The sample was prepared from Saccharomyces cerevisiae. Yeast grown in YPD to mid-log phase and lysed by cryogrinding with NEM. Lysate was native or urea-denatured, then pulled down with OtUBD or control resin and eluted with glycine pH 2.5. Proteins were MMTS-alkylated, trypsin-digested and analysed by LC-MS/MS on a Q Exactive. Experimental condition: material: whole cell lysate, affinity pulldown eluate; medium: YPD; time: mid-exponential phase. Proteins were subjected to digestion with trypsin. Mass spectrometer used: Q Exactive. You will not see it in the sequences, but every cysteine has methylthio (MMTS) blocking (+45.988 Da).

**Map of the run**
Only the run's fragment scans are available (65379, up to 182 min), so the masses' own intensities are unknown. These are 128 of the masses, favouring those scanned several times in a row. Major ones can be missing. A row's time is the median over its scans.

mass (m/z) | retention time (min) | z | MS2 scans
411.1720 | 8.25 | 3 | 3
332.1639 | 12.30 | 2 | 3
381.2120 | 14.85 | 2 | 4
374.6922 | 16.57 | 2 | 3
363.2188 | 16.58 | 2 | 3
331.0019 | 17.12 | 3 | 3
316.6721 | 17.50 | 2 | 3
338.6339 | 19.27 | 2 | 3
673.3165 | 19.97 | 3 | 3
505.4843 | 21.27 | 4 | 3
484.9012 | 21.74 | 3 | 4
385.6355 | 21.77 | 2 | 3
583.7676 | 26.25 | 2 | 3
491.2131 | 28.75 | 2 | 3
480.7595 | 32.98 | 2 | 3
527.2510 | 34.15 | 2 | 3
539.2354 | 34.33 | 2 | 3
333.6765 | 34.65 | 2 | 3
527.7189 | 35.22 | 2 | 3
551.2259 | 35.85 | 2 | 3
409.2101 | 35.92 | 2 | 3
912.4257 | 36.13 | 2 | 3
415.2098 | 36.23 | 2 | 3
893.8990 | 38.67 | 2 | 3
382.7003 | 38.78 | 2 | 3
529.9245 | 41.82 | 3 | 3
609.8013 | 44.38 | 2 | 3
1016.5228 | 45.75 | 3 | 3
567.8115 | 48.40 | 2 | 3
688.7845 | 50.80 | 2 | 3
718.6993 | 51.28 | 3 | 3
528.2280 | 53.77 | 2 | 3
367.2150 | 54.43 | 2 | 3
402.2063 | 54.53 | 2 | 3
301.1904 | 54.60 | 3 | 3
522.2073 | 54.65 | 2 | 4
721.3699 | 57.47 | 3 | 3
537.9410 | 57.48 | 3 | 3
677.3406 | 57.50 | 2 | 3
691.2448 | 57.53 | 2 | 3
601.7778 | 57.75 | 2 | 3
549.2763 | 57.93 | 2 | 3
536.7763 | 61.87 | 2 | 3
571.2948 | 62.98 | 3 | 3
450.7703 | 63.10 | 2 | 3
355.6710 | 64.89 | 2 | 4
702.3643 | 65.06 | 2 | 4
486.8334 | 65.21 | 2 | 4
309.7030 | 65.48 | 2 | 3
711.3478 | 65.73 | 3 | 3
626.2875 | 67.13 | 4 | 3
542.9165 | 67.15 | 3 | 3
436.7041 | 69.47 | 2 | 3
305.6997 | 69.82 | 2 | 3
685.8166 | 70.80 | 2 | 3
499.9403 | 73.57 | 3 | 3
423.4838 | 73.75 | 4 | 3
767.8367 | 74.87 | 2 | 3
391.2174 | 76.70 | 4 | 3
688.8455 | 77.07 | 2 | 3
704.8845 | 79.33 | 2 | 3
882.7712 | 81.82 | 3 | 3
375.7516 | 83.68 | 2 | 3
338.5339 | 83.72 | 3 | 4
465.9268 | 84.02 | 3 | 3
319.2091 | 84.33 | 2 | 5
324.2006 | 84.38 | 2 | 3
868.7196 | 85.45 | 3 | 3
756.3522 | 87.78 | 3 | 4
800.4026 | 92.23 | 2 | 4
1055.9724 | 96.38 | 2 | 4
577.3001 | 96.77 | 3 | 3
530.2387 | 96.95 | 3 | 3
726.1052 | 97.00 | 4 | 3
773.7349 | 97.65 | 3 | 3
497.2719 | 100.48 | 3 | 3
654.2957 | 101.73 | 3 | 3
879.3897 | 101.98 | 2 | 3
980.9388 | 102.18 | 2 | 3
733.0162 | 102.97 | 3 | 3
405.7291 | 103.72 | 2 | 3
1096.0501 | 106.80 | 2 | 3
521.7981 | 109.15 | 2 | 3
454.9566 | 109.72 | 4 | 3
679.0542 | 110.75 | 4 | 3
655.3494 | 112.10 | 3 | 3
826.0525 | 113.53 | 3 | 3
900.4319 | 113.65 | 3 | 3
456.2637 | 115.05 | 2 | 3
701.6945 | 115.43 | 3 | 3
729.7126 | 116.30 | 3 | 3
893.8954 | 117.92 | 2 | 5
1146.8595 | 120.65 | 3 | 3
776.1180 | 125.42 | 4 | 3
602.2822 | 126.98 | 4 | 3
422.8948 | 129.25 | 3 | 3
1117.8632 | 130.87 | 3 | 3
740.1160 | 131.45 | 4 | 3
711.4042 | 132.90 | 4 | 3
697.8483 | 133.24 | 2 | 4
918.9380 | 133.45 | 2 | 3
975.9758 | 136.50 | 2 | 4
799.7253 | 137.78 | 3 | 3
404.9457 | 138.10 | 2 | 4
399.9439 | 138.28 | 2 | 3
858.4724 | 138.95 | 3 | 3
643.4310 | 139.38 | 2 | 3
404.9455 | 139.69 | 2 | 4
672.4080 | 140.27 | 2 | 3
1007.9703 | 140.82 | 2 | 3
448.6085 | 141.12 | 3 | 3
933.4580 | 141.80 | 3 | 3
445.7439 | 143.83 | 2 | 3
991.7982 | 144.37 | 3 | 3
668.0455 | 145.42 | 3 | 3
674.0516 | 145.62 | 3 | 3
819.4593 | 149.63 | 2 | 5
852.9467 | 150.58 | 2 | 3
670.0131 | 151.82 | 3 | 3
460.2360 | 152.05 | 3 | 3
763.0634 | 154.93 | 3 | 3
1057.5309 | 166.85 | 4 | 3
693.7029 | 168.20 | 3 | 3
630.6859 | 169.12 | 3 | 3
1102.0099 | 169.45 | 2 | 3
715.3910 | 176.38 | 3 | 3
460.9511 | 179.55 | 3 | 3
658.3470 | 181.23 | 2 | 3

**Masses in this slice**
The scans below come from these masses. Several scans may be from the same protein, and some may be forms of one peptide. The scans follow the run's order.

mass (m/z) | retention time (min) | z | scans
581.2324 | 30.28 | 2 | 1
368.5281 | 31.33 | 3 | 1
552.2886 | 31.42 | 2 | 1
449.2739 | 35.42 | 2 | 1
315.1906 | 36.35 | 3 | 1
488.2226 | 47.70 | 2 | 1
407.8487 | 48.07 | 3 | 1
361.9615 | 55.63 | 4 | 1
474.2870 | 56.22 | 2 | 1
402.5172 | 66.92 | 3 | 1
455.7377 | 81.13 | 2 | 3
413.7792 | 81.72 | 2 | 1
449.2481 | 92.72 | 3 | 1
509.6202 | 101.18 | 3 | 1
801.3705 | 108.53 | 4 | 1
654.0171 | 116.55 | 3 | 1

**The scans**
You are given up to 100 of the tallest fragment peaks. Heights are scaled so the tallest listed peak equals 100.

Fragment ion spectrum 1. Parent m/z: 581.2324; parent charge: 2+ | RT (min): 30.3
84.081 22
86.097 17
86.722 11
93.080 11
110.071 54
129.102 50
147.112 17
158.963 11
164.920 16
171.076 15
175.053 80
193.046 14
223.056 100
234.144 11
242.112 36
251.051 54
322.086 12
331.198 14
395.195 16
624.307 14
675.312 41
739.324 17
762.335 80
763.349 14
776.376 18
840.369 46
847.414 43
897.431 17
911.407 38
Hits:
1. TCATDTQTM(ox)K - secure
Source protein: Guanine nucleotide-binding protein alpha-1 subunit (GPA1, P08539)
Ions assigned: 84.08 [immonium K-NH3], 129.10 [y1-H2O], 147.11 [y1], 223.06 [a2], 251.05 [b2], 322.09 [b3], 331.20 [y3-CH4SO], 395.20 [y3], 624.31 [y5], 739.32 [y6], 776.38 [y7-CH4SO], 840.37 [y7], 847.41 [y8-CH4SO], 911.41 [y8]

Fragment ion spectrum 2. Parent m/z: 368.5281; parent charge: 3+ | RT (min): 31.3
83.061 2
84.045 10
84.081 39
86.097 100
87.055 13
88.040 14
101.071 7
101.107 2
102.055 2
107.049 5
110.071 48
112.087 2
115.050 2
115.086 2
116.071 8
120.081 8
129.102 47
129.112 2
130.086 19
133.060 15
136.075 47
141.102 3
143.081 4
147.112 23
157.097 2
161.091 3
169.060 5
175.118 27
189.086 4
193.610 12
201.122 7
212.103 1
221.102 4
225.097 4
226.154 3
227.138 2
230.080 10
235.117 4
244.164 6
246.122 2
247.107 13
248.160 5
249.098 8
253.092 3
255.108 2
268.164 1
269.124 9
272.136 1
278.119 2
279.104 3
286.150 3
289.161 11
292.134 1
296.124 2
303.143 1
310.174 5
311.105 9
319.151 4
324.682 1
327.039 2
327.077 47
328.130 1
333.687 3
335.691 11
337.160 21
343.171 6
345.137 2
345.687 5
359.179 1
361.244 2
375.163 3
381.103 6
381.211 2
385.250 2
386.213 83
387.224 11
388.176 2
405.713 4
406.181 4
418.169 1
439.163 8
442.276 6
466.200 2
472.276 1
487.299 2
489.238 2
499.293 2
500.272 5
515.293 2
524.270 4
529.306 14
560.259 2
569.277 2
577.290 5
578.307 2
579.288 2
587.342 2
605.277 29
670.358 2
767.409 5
Hits:
1. AQHPGNIPNR - secure
Source protein: NADPH dehydrogenase 2 (OYE2, Q03558)
Ions assigned: 84.05 [immonium Q-NH3], 86.10 [immonium L/I], 87.06 [immonium N], 101.07 [immonium Q], 110.07 [immonium H], 112.09 [immonium R-NH3], 129.11 [immonium R], 175.12 [y1], 193.61 [y3 2+], 246.12 [b5 2+], 269.12 [int. PGN], 272.14 [y2-NH3], 289.16 [y2], 303.14 [b6 2+], 319.15 [b3-H2O], 337.16 [b3], 386.21 [y3], 406.18 [int. HPGN], 499.29 [y4], 605.28 [b6], 670.36 [y6], 767.41 [y7]

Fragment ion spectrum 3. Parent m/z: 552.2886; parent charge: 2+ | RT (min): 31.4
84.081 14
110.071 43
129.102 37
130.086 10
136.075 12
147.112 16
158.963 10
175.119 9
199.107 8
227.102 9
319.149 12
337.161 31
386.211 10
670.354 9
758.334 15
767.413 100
The same neutral mass as scan 2, at another charge and at about the same time. Recurring here: that scan's b3, y1, y3, y6 and y7.
Hits:
1. AQHPGNIPNR - probable
Source protein: NADPH dehydrogenase 2 (OYE2, Q03558)
Ions assigned: 110.07 [immonium H], 175.12 [y1], 319.15 [b3-H2O], 337.16 [b3], 386.21 [y3], 670.35 [y6], 767.41 [y7]

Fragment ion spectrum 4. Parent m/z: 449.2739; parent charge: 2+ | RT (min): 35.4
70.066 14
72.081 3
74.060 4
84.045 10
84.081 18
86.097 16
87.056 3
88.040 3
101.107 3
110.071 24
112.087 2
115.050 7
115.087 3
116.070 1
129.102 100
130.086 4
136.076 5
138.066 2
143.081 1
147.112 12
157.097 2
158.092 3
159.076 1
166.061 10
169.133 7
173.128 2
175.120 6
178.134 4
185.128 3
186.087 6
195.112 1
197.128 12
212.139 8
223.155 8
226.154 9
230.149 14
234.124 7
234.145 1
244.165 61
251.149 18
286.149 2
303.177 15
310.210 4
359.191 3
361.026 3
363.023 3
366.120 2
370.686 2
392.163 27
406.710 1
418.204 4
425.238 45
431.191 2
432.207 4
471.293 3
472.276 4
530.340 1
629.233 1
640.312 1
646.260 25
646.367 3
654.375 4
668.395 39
Hits:
1. TKPVLDPK - secure
Source protein: NADH-cytochrome b5 reductase 1 (CBR1, P38626)
Ions assigned: 70.07 [immonium P], 72.08 [immonium V], 74.06 [a1], 84.08 [immonium K-NH3], 86.10 [immonium L/I], 88.04 [immonium D], 101.11 [immonium K], 129.10 [y1-H2O], 130.09 [y1-NH3], 147.11 [y1], 212.14 [b2-H2O], 226.15 [y2-H2O], 230.15 [b2], 244.17 [y2], 310.21 [int. PVL], 359.19 [y3], 425.24 [int. PVLD], 472.28 [y4], 654.38 [b6], 668.40 [y6]

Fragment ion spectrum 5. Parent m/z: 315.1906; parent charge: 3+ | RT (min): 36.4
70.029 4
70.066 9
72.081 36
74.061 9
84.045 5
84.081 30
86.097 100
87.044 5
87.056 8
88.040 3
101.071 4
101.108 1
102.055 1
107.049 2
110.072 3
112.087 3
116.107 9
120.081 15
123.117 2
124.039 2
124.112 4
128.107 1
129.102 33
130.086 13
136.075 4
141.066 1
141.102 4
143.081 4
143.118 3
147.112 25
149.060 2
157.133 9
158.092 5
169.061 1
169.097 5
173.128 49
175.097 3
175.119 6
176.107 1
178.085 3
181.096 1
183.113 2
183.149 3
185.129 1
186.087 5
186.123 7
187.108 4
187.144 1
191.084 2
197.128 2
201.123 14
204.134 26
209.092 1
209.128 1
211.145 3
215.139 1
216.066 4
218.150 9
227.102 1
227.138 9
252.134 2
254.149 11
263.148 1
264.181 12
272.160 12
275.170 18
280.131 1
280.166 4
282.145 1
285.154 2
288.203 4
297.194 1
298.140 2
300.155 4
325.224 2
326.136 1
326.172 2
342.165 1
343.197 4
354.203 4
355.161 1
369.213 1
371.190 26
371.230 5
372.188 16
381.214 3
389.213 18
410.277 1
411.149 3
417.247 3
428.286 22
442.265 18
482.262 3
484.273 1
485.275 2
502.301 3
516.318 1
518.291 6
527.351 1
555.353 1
Hits:
1. QLTLVGGGAK - probable
Source protein: Exosome complex component RRP43 (RRP43, P25359)
Ions assigned: 72.08 [immonium V], 74.06 [y1 2+], 84.05 [immonium Q-NH3], 84.08 [immonium K-NH3], 86.10 [immonium L/I], 101.07 [a1], 101.11 [immonium K], 129.10 [y1-H2O], 130.09 [y1-NH3], 147.11 [y1], 186.09 [int. GGA], 201.12 [y2-NH3], 218.15 [y2], 275.17 [y3], 326.17 [b3-NH3], 343.20 [b3], 371.23 [int. TLVG], 372.19 [y5-NH3], 389.21 [y5], 527.35 [a5], 555.35 [b5]

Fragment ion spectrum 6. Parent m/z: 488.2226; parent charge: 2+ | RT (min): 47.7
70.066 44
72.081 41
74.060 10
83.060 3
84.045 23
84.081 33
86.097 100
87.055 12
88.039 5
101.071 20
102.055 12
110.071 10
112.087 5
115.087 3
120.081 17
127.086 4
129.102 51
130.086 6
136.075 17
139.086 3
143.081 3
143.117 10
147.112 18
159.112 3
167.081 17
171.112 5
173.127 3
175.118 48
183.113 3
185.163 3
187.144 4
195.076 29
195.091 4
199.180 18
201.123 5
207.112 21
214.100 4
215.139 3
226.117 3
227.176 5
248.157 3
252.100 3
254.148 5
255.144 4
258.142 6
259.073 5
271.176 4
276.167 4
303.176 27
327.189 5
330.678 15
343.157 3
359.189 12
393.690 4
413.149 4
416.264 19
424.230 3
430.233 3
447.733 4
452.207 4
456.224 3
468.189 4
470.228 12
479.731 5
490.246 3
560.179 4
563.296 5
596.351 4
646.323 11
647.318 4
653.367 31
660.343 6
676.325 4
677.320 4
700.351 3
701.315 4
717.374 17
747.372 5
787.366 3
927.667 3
Hits:
1. (pyro)-QM(ox)GPM(ox)IQR - secure
Source protein: Mitochondrial protein import protein MAS5 (YDJ1, P25491)
Ions assigned: 70.07 [immonium P], 84.05 [a1], 86.10 [immonium L/I], 101.07 [immonium Q], 112.09 [immonium R-NH3], 175.12 [y1], 195.08 [b2-CH4SO], 252.10 [b3-CH4SO], 259.07 [b2], 303.18 [y2], 327.19 [y6-CH4SO 2+], 330.68 [y5 2+], 359.19 [y6 2+], 413.15 [b4], 416.26 [y3], 456.22 [precursor-CH4SO 2+], 560.18 [b5], 563.30 [y4], 596.35 [y5-CH4SO], 653.37 [y6-CH4SO], 660.34 [y5], 700.35 [y6-NH3], 717.37 [y6]

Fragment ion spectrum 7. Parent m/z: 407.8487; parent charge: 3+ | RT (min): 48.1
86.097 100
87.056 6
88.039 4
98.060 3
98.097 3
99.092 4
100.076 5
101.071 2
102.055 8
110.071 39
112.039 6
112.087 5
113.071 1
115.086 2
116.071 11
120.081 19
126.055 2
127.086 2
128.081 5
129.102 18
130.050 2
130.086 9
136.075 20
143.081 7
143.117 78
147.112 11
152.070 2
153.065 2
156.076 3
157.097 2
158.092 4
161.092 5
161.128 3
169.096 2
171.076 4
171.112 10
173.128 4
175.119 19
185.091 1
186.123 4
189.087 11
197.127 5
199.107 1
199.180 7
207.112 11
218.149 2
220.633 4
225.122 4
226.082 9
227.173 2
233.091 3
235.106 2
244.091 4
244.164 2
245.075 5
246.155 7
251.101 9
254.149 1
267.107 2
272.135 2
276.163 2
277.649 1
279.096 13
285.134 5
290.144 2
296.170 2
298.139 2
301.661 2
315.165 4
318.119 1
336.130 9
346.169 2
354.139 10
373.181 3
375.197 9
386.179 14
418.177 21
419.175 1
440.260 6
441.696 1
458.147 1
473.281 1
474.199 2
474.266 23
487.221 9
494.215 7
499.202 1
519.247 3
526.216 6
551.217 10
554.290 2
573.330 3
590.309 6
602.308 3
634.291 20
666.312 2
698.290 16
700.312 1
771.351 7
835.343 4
Hits:
1. GLSEHFNM(ox)DR - secure
Source protein: Serine palmitoyltransferase 1 (LCB1, P25045)
Ions assigned: 86.10 [immonium L/I], 87.06 [immonium N], 88.04 [immonium D], 102.06 [immonium E], 110.07 [immonium H], 112.09 [immonium R-NH3], 120.08 [immonium F], 143.12 [a2], 158.09 [y1-NH3], 171.11 [b2], 175.12 [y1], 267.11 [y4-H2O 2+], 272.14 [y2-H2O], 285.13 [int. HF], 290.14 [y2], 336.13 [int. SEH-H2O], 354.14 [int. SEH], 373.18 [y3-CH4SO], 386.18 [y6-CH4SO 2+], 418.18 [y6 2+], 419.18 [y3-H2O], 487.22 [y4-CH4SO], 494.22 [y8-CH4SO 2+], 526.22 [y8 2+], 551.22 [y4], 634.29 [y5-CH4SO], 698.29 [y5], 771.35 [y6-CH4SO], 835.34 [y6]

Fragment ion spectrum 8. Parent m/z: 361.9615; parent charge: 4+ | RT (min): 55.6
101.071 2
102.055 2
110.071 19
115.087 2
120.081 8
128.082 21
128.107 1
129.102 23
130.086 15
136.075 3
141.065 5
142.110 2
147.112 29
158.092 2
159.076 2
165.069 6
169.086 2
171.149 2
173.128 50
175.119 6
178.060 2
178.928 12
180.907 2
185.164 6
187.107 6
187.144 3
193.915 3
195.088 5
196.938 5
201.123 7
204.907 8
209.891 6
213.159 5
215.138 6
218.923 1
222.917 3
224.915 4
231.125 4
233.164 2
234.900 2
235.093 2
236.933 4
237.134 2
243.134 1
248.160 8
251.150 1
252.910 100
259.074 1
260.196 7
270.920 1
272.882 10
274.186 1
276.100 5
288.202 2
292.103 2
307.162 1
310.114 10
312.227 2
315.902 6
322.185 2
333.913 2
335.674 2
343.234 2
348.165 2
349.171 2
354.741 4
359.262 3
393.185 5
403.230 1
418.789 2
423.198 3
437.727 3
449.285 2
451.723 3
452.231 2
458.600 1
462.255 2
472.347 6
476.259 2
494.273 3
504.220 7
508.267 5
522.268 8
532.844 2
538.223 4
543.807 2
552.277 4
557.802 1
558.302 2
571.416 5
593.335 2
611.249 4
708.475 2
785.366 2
Hits:
1. ADGHIDKHVIVLK - secure
Source protein: Sterol-4-alpha-carboxylate 3-dehydrogenase ERG26, decarboxylating (ERG26, P53199)
Ions assigned: 110.07 [immonium H], 129.10 [y1-H2O], 130.09 [y1-NH3], 147.11 [y1], 159.08 [a2], 260.20 [y2], 354.74 [y6 2+], 359.26 [y3], 418.79 [y7 2+], 458.60 [y12 3+], 472.35 [y4], 532.84 [y9 2+], 571.42 [y5], 708.48 [y6]

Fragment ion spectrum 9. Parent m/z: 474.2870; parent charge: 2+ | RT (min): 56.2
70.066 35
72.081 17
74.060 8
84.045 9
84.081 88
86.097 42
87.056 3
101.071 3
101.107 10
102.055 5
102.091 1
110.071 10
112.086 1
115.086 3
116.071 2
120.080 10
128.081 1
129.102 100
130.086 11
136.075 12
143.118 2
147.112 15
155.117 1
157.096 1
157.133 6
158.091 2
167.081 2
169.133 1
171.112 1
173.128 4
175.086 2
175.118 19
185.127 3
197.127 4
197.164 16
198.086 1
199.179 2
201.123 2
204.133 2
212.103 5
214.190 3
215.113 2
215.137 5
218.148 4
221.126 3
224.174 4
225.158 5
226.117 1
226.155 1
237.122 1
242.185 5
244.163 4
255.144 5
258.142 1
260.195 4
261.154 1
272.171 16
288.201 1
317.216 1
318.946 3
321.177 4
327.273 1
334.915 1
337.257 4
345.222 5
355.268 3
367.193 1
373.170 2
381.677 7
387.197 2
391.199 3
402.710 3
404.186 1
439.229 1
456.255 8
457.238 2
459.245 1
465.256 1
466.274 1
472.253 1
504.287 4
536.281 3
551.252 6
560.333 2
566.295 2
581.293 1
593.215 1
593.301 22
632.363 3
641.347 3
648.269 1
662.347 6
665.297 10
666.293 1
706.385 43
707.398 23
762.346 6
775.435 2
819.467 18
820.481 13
Hits:
1. KLLGYTPR - secure
Source protein: Sterol-4-alpha-carboxylate 3-dehydrogenase ERG26, decarboxylating (ERG26, P53199)
Ions assigned: 70.07 [immonium P], 74.06 [immonium T], 84.08 [immonium K-NH3], 86.10 [immonium L/I], 101.11 [a1], 112.09 [immonium R-NH3], 136.08 [immonium Y], 158.09 [y1-NH3], 175.12 [y1], 214.19 [a2], 224.17 [b2-H2O], 225.16 [b2-NH3], 242.19 [b2], 255.14 [y2-NH3], 272.17 [y2], 327.27 [a3], 337.26 [b3-H2O], 355.27 [b3], 536.28 [y4], 593.30 [y5], 706.39 [y6], 819.47 [y7]
Looks chimeric with: LAPNFNDR (2+, m/z 473.74): 185.13 [b2], 404.19 [y3], 551.25 [y4], 665.30 [y5], 762.35 [y6]

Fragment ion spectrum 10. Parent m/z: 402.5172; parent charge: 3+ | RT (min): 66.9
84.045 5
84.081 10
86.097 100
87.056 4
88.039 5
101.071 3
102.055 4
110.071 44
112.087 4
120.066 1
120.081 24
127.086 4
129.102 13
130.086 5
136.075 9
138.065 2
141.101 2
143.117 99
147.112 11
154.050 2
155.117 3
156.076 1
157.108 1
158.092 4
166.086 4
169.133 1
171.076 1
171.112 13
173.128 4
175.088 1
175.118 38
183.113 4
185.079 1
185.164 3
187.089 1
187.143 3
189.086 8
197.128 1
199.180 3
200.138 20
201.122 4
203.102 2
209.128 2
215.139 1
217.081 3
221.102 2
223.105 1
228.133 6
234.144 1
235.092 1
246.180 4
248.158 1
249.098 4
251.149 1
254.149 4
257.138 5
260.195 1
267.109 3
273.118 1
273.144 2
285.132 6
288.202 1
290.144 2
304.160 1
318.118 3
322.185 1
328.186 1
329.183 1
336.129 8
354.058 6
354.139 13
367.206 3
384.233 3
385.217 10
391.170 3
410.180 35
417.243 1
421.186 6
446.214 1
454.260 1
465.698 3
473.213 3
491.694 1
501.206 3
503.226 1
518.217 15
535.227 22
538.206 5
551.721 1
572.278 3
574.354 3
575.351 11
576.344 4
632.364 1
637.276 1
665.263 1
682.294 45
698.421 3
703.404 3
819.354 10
Against scan 7, the neutral mass is about 15.99 Da lighter. The peaks in common include that scan's b2, y1 and y2. Shifted by that mass, divided by the ion's charge: scan 7's y4 to 535.23, y5 to 682.29, y6 to 819.35, y6 2+ to 410.18, y8 2+ to 518.22.
Hits:
1. GLSEHFNMDR - secure
Source protein: Serine palmitoyltransferase 1 (LCB1, P25045)
Ions assigned: 84.05 [immonium E-H2O], 86.10 [immonium L/I], 87.06 [immonium N], 88.04 [immonium D], 102.06 [immonium E], 110.07 [immonium H], 112.09 [immonium R-NH3], 120.08 [immonium F], 143.12 [a2], 157.11 [y1-H2O], 158.09 [y1-NH3], 171.11 [b2], 173.13 [int. LS-CO], 175.12 [y1], 183.11 [int. LS-H2O], 189.09 [int. SE-CO], 201.12 [int. LS], 217.08 [int. SE], 249.10 [int. EH-H2O], 257.14 [int. HF-CO], 267.11 [int. EH], 273.12 [y2-NH3], 285.13 [int. HF], 290.14 [y2], 336.13 [int. SEH-H2O], 354.14 [int. SEH], 410.18 [y6 2+], 421.19 [y3], 465.70 [y7-H2O 2+], 501.21 [int. SEHF], 518.22 [y8 2+], 535.23 [y4], 665.26 [y5-NH3], 682.29 [y5], 819.35 [y6]

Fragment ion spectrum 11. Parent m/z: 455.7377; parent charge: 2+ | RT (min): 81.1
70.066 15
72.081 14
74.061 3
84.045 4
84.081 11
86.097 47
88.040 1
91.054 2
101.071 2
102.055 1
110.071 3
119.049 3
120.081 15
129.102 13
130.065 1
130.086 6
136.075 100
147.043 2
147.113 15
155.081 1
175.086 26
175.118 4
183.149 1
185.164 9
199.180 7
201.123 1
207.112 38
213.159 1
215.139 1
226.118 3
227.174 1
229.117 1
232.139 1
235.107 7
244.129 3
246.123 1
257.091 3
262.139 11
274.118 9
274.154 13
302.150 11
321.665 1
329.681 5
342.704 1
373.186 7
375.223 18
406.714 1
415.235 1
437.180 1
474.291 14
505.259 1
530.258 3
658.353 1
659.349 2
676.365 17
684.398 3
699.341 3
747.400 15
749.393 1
Hits: unknown

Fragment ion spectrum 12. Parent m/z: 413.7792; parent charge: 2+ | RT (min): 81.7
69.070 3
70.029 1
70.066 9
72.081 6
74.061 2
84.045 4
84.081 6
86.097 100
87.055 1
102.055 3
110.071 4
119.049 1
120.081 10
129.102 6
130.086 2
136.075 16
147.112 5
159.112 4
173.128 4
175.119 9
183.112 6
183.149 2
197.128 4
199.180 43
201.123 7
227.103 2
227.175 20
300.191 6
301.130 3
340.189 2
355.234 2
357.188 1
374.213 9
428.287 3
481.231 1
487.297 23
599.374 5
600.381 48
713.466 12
Hits:
1. ILIIQAR - secure
Source protein: Guanine nucleotide-binding protein alpha-1 subunit (GPA1, P08539)
Ions assigned: 84.05 [immonium Q-NH3], 86.10 [immonium L/I], 175.12 [y1], 199.18 [a2], 227.18 [b2], 355.23 [int. IIQ], 357.19 [y3-NH3], 374.21 [y3], 487.30 [y4], 600.38 [y5], 713.47 [y6]

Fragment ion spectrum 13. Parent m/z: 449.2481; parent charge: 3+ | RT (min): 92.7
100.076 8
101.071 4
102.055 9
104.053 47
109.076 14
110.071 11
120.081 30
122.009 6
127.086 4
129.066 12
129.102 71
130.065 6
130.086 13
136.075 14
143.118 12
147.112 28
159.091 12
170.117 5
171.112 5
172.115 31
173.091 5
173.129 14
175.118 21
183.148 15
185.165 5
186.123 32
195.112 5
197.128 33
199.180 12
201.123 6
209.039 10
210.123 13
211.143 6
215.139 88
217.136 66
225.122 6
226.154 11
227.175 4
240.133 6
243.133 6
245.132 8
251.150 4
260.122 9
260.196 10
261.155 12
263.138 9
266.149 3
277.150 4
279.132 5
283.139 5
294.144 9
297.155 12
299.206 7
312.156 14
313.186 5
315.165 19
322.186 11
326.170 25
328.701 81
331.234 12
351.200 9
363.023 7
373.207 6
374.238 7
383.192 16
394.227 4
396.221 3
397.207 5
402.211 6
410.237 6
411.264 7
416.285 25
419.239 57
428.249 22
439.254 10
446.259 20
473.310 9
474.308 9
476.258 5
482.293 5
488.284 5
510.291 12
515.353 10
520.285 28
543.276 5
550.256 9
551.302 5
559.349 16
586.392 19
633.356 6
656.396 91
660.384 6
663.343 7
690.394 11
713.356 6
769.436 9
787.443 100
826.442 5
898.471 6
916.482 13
Hits:
1. MLGKEPGLTPFR - secure
Source protein: Sterol-4-alpha-carboxylate 3-dehydrogenase ERG26, decarboxylating (ERG26, P53199)
Ions assigned: 102.06 [immonium E], 104.05 [immonium M], 120.08 [immonium F], 175.12 [y1], 210.12 [y3 2+], 217.14 [a2], 245.13 [b2], 297.16 [int. GKE-H2O], 299.21 [int. LGK], 315.17 [int. GKE], 322.19 [y2], 394.23 [y7 2+], 397.21 [int. EPGL], 402.21 [y3-NH3], 419.24 [y3], 428.25 [int. LGKE], 520.29 [y4], 551.30 [y10 2+], 690.39 [y6], 713.36 [b7], 769.44 [y7-H2O], 787.44 [y7], 826.44 [b8], 898.47 [y8-H2O], 916.48 [y8]

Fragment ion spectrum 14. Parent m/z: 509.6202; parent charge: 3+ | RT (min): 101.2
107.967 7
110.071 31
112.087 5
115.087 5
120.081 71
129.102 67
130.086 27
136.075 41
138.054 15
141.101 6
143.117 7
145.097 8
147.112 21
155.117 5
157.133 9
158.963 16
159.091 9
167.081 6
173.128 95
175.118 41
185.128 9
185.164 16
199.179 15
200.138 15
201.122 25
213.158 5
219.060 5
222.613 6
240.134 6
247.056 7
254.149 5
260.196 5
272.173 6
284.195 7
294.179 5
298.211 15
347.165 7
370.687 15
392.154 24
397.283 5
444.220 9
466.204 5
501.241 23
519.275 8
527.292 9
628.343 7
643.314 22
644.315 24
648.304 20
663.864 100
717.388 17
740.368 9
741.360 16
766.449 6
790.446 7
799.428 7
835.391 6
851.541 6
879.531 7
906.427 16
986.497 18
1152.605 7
Hits:
1. TVALRPAGIFGPGDR - secure
Source protein: Sterol-4-alpha-carboxylate 3-dehydrogenase ERG26, decarboxylating (ERG26, P53199)
Ions assigned: 112.09 [immonium R-NH3], 120.08 [immonium F], 157.13 [int. AL-CO], 173.13 [a2], 175.12 [y1], 185.13 [int. AL], 201.12 [b2], 222.61 [y4 2+], 254.15 [b3-H2O], 284.20 [int. VAL], 347.17 [y3], 444.22 [y4], 501.24 [y5], 628.34 [y12 2+], 648.30 [y6], 663.86 [y13 2+], 766.45 [b8], 851.54 [a9], 879.53 [b9], 986.50 [y10]

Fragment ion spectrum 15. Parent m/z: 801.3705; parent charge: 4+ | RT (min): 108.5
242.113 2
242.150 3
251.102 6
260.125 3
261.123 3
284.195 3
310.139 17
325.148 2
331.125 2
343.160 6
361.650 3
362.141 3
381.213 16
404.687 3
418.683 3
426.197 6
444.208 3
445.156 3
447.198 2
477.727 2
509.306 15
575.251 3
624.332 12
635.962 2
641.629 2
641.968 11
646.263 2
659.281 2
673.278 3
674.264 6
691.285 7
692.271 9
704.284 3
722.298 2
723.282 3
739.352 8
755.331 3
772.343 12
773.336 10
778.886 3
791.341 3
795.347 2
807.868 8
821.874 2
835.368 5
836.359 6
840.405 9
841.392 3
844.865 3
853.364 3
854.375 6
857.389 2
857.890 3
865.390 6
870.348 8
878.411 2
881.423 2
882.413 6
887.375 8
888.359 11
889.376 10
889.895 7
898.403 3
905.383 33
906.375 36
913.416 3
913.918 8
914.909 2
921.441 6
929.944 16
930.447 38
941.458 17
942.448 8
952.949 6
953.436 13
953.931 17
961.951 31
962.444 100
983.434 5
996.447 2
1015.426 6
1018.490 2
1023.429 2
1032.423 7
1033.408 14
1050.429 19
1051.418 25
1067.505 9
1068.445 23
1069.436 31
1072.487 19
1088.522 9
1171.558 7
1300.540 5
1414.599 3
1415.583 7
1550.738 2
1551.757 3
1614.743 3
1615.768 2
Hits: unknown

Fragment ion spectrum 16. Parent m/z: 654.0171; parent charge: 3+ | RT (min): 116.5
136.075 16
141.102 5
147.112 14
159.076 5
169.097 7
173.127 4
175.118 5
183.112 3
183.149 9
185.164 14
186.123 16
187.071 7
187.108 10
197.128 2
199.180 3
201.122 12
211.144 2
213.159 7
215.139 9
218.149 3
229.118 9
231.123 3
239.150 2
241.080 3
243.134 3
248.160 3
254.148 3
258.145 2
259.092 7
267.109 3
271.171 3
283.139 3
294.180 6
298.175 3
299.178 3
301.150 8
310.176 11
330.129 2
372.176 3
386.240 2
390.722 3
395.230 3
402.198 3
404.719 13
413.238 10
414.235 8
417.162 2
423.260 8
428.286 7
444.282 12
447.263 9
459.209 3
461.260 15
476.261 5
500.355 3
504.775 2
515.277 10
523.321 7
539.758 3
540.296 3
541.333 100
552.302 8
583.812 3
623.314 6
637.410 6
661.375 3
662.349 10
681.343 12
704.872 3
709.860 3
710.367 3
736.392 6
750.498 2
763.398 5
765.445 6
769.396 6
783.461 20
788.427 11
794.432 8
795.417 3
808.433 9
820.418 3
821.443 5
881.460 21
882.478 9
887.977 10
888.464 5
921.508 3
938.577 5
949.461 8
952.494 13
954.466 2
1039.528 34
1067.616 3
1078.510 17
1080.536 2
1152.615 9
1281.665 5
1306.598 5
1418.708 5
Hits:
1. GKDIKHEISASLEELYK - secure
Source protein: Mitochondrial protein import protein MAS5 (YDJ1, P25491)
Ions assigned: 136.08 [immonium Y], 147.11 [y1], 169.10 [b2-NH3], 186.12 [b2], 283.14 [b3-H2O], 301.15 [b3], 310.18 [y2], 372.18 [int. LEE], 386.24 [a4], 404.72 [b7 2+], 414.24 [b4], 423.26 [y3], 459.21 [int. SLEE], 461.26 [b8 2+], 504.78 [b9 2+], 540.30 [b10 2+], 552.30 [y4], 583.81 [b11 2+], 661.38 [b6-H2O], 681.34 [y5], 704.87 [b13 2+], 709.86 [y12 2+], 710.37 [y12 2+ isotope], 769.40 [b14 2+], 794.43 [y6], 808.43 [b7], 821.44 [y14-H2O 2+], 881.46 [y7], 921.51 [b8], 952.49 [y8], 1039.53 [y9], 1152.62 [y10], 1281.67 [y11], 1418.71 [y12]

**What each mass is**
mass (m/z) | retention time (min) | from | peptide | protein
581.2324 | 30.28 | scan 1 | TCATDTQTM(ox)K | GPA1
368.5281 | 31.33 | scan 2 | AQHPGNIPNR | OYE2
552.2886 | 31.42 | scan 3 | AQHPGNIPNR | OYE2
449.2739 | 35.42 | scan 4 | TKPVLDPK | CBR1
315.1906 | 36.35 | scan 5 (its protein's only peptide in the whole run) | QLTLVGGGAK | RRP43 (rests on one peptide)
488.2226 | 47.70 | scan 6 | (pyro)-QM(ox)GPM(ox)IQR | YDJ1
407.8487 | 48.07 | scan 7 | GLSEHFNM(ox)DR | LCB1
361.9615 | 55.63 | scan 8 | ADGHIDKHVIVLK | ERG26
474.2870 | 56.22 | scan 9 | KLLGYTPR | ERG26
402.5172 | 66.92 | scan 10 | GLSEHFNMDR | LCB1
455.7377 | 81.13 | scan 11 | not assigned | -
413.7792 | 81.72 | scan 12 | ILIIQAR | GPA1
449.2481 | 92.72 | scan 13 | MLGKEPGLTPFR | ERG26
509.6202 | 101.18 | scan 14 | TVALRPAGIFGPGDR | ERG26
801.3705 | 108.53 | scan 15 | not assigned | -
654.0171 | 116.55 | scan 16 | GKDIKHEISASLEELYK | YDJ1

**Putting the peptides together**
- Scans 1 and 12: 2 peptides of Guanine nucleotide-binding protein alpha-1 subunit (GPA1, P08539). These scans cover residues 91-97 and 442-451 of its 472 residues.
- Scans 6 and 16: 2 peptides of Mitochondrial protein import protein MAS5 (YDJ1, P25491). These scans cover residues 113-129 and 173-180 of its 409 residues.
- Scans 8, 9, 13 and 14: 4 peptides of Sterol-4-alpha-carboxylate 3-dehydrogenase ERG26, decarboxylating (ERG26, P53199). These scans cover residues 174-188, 267-279, 296-307 and 324-331 of its 349 residues.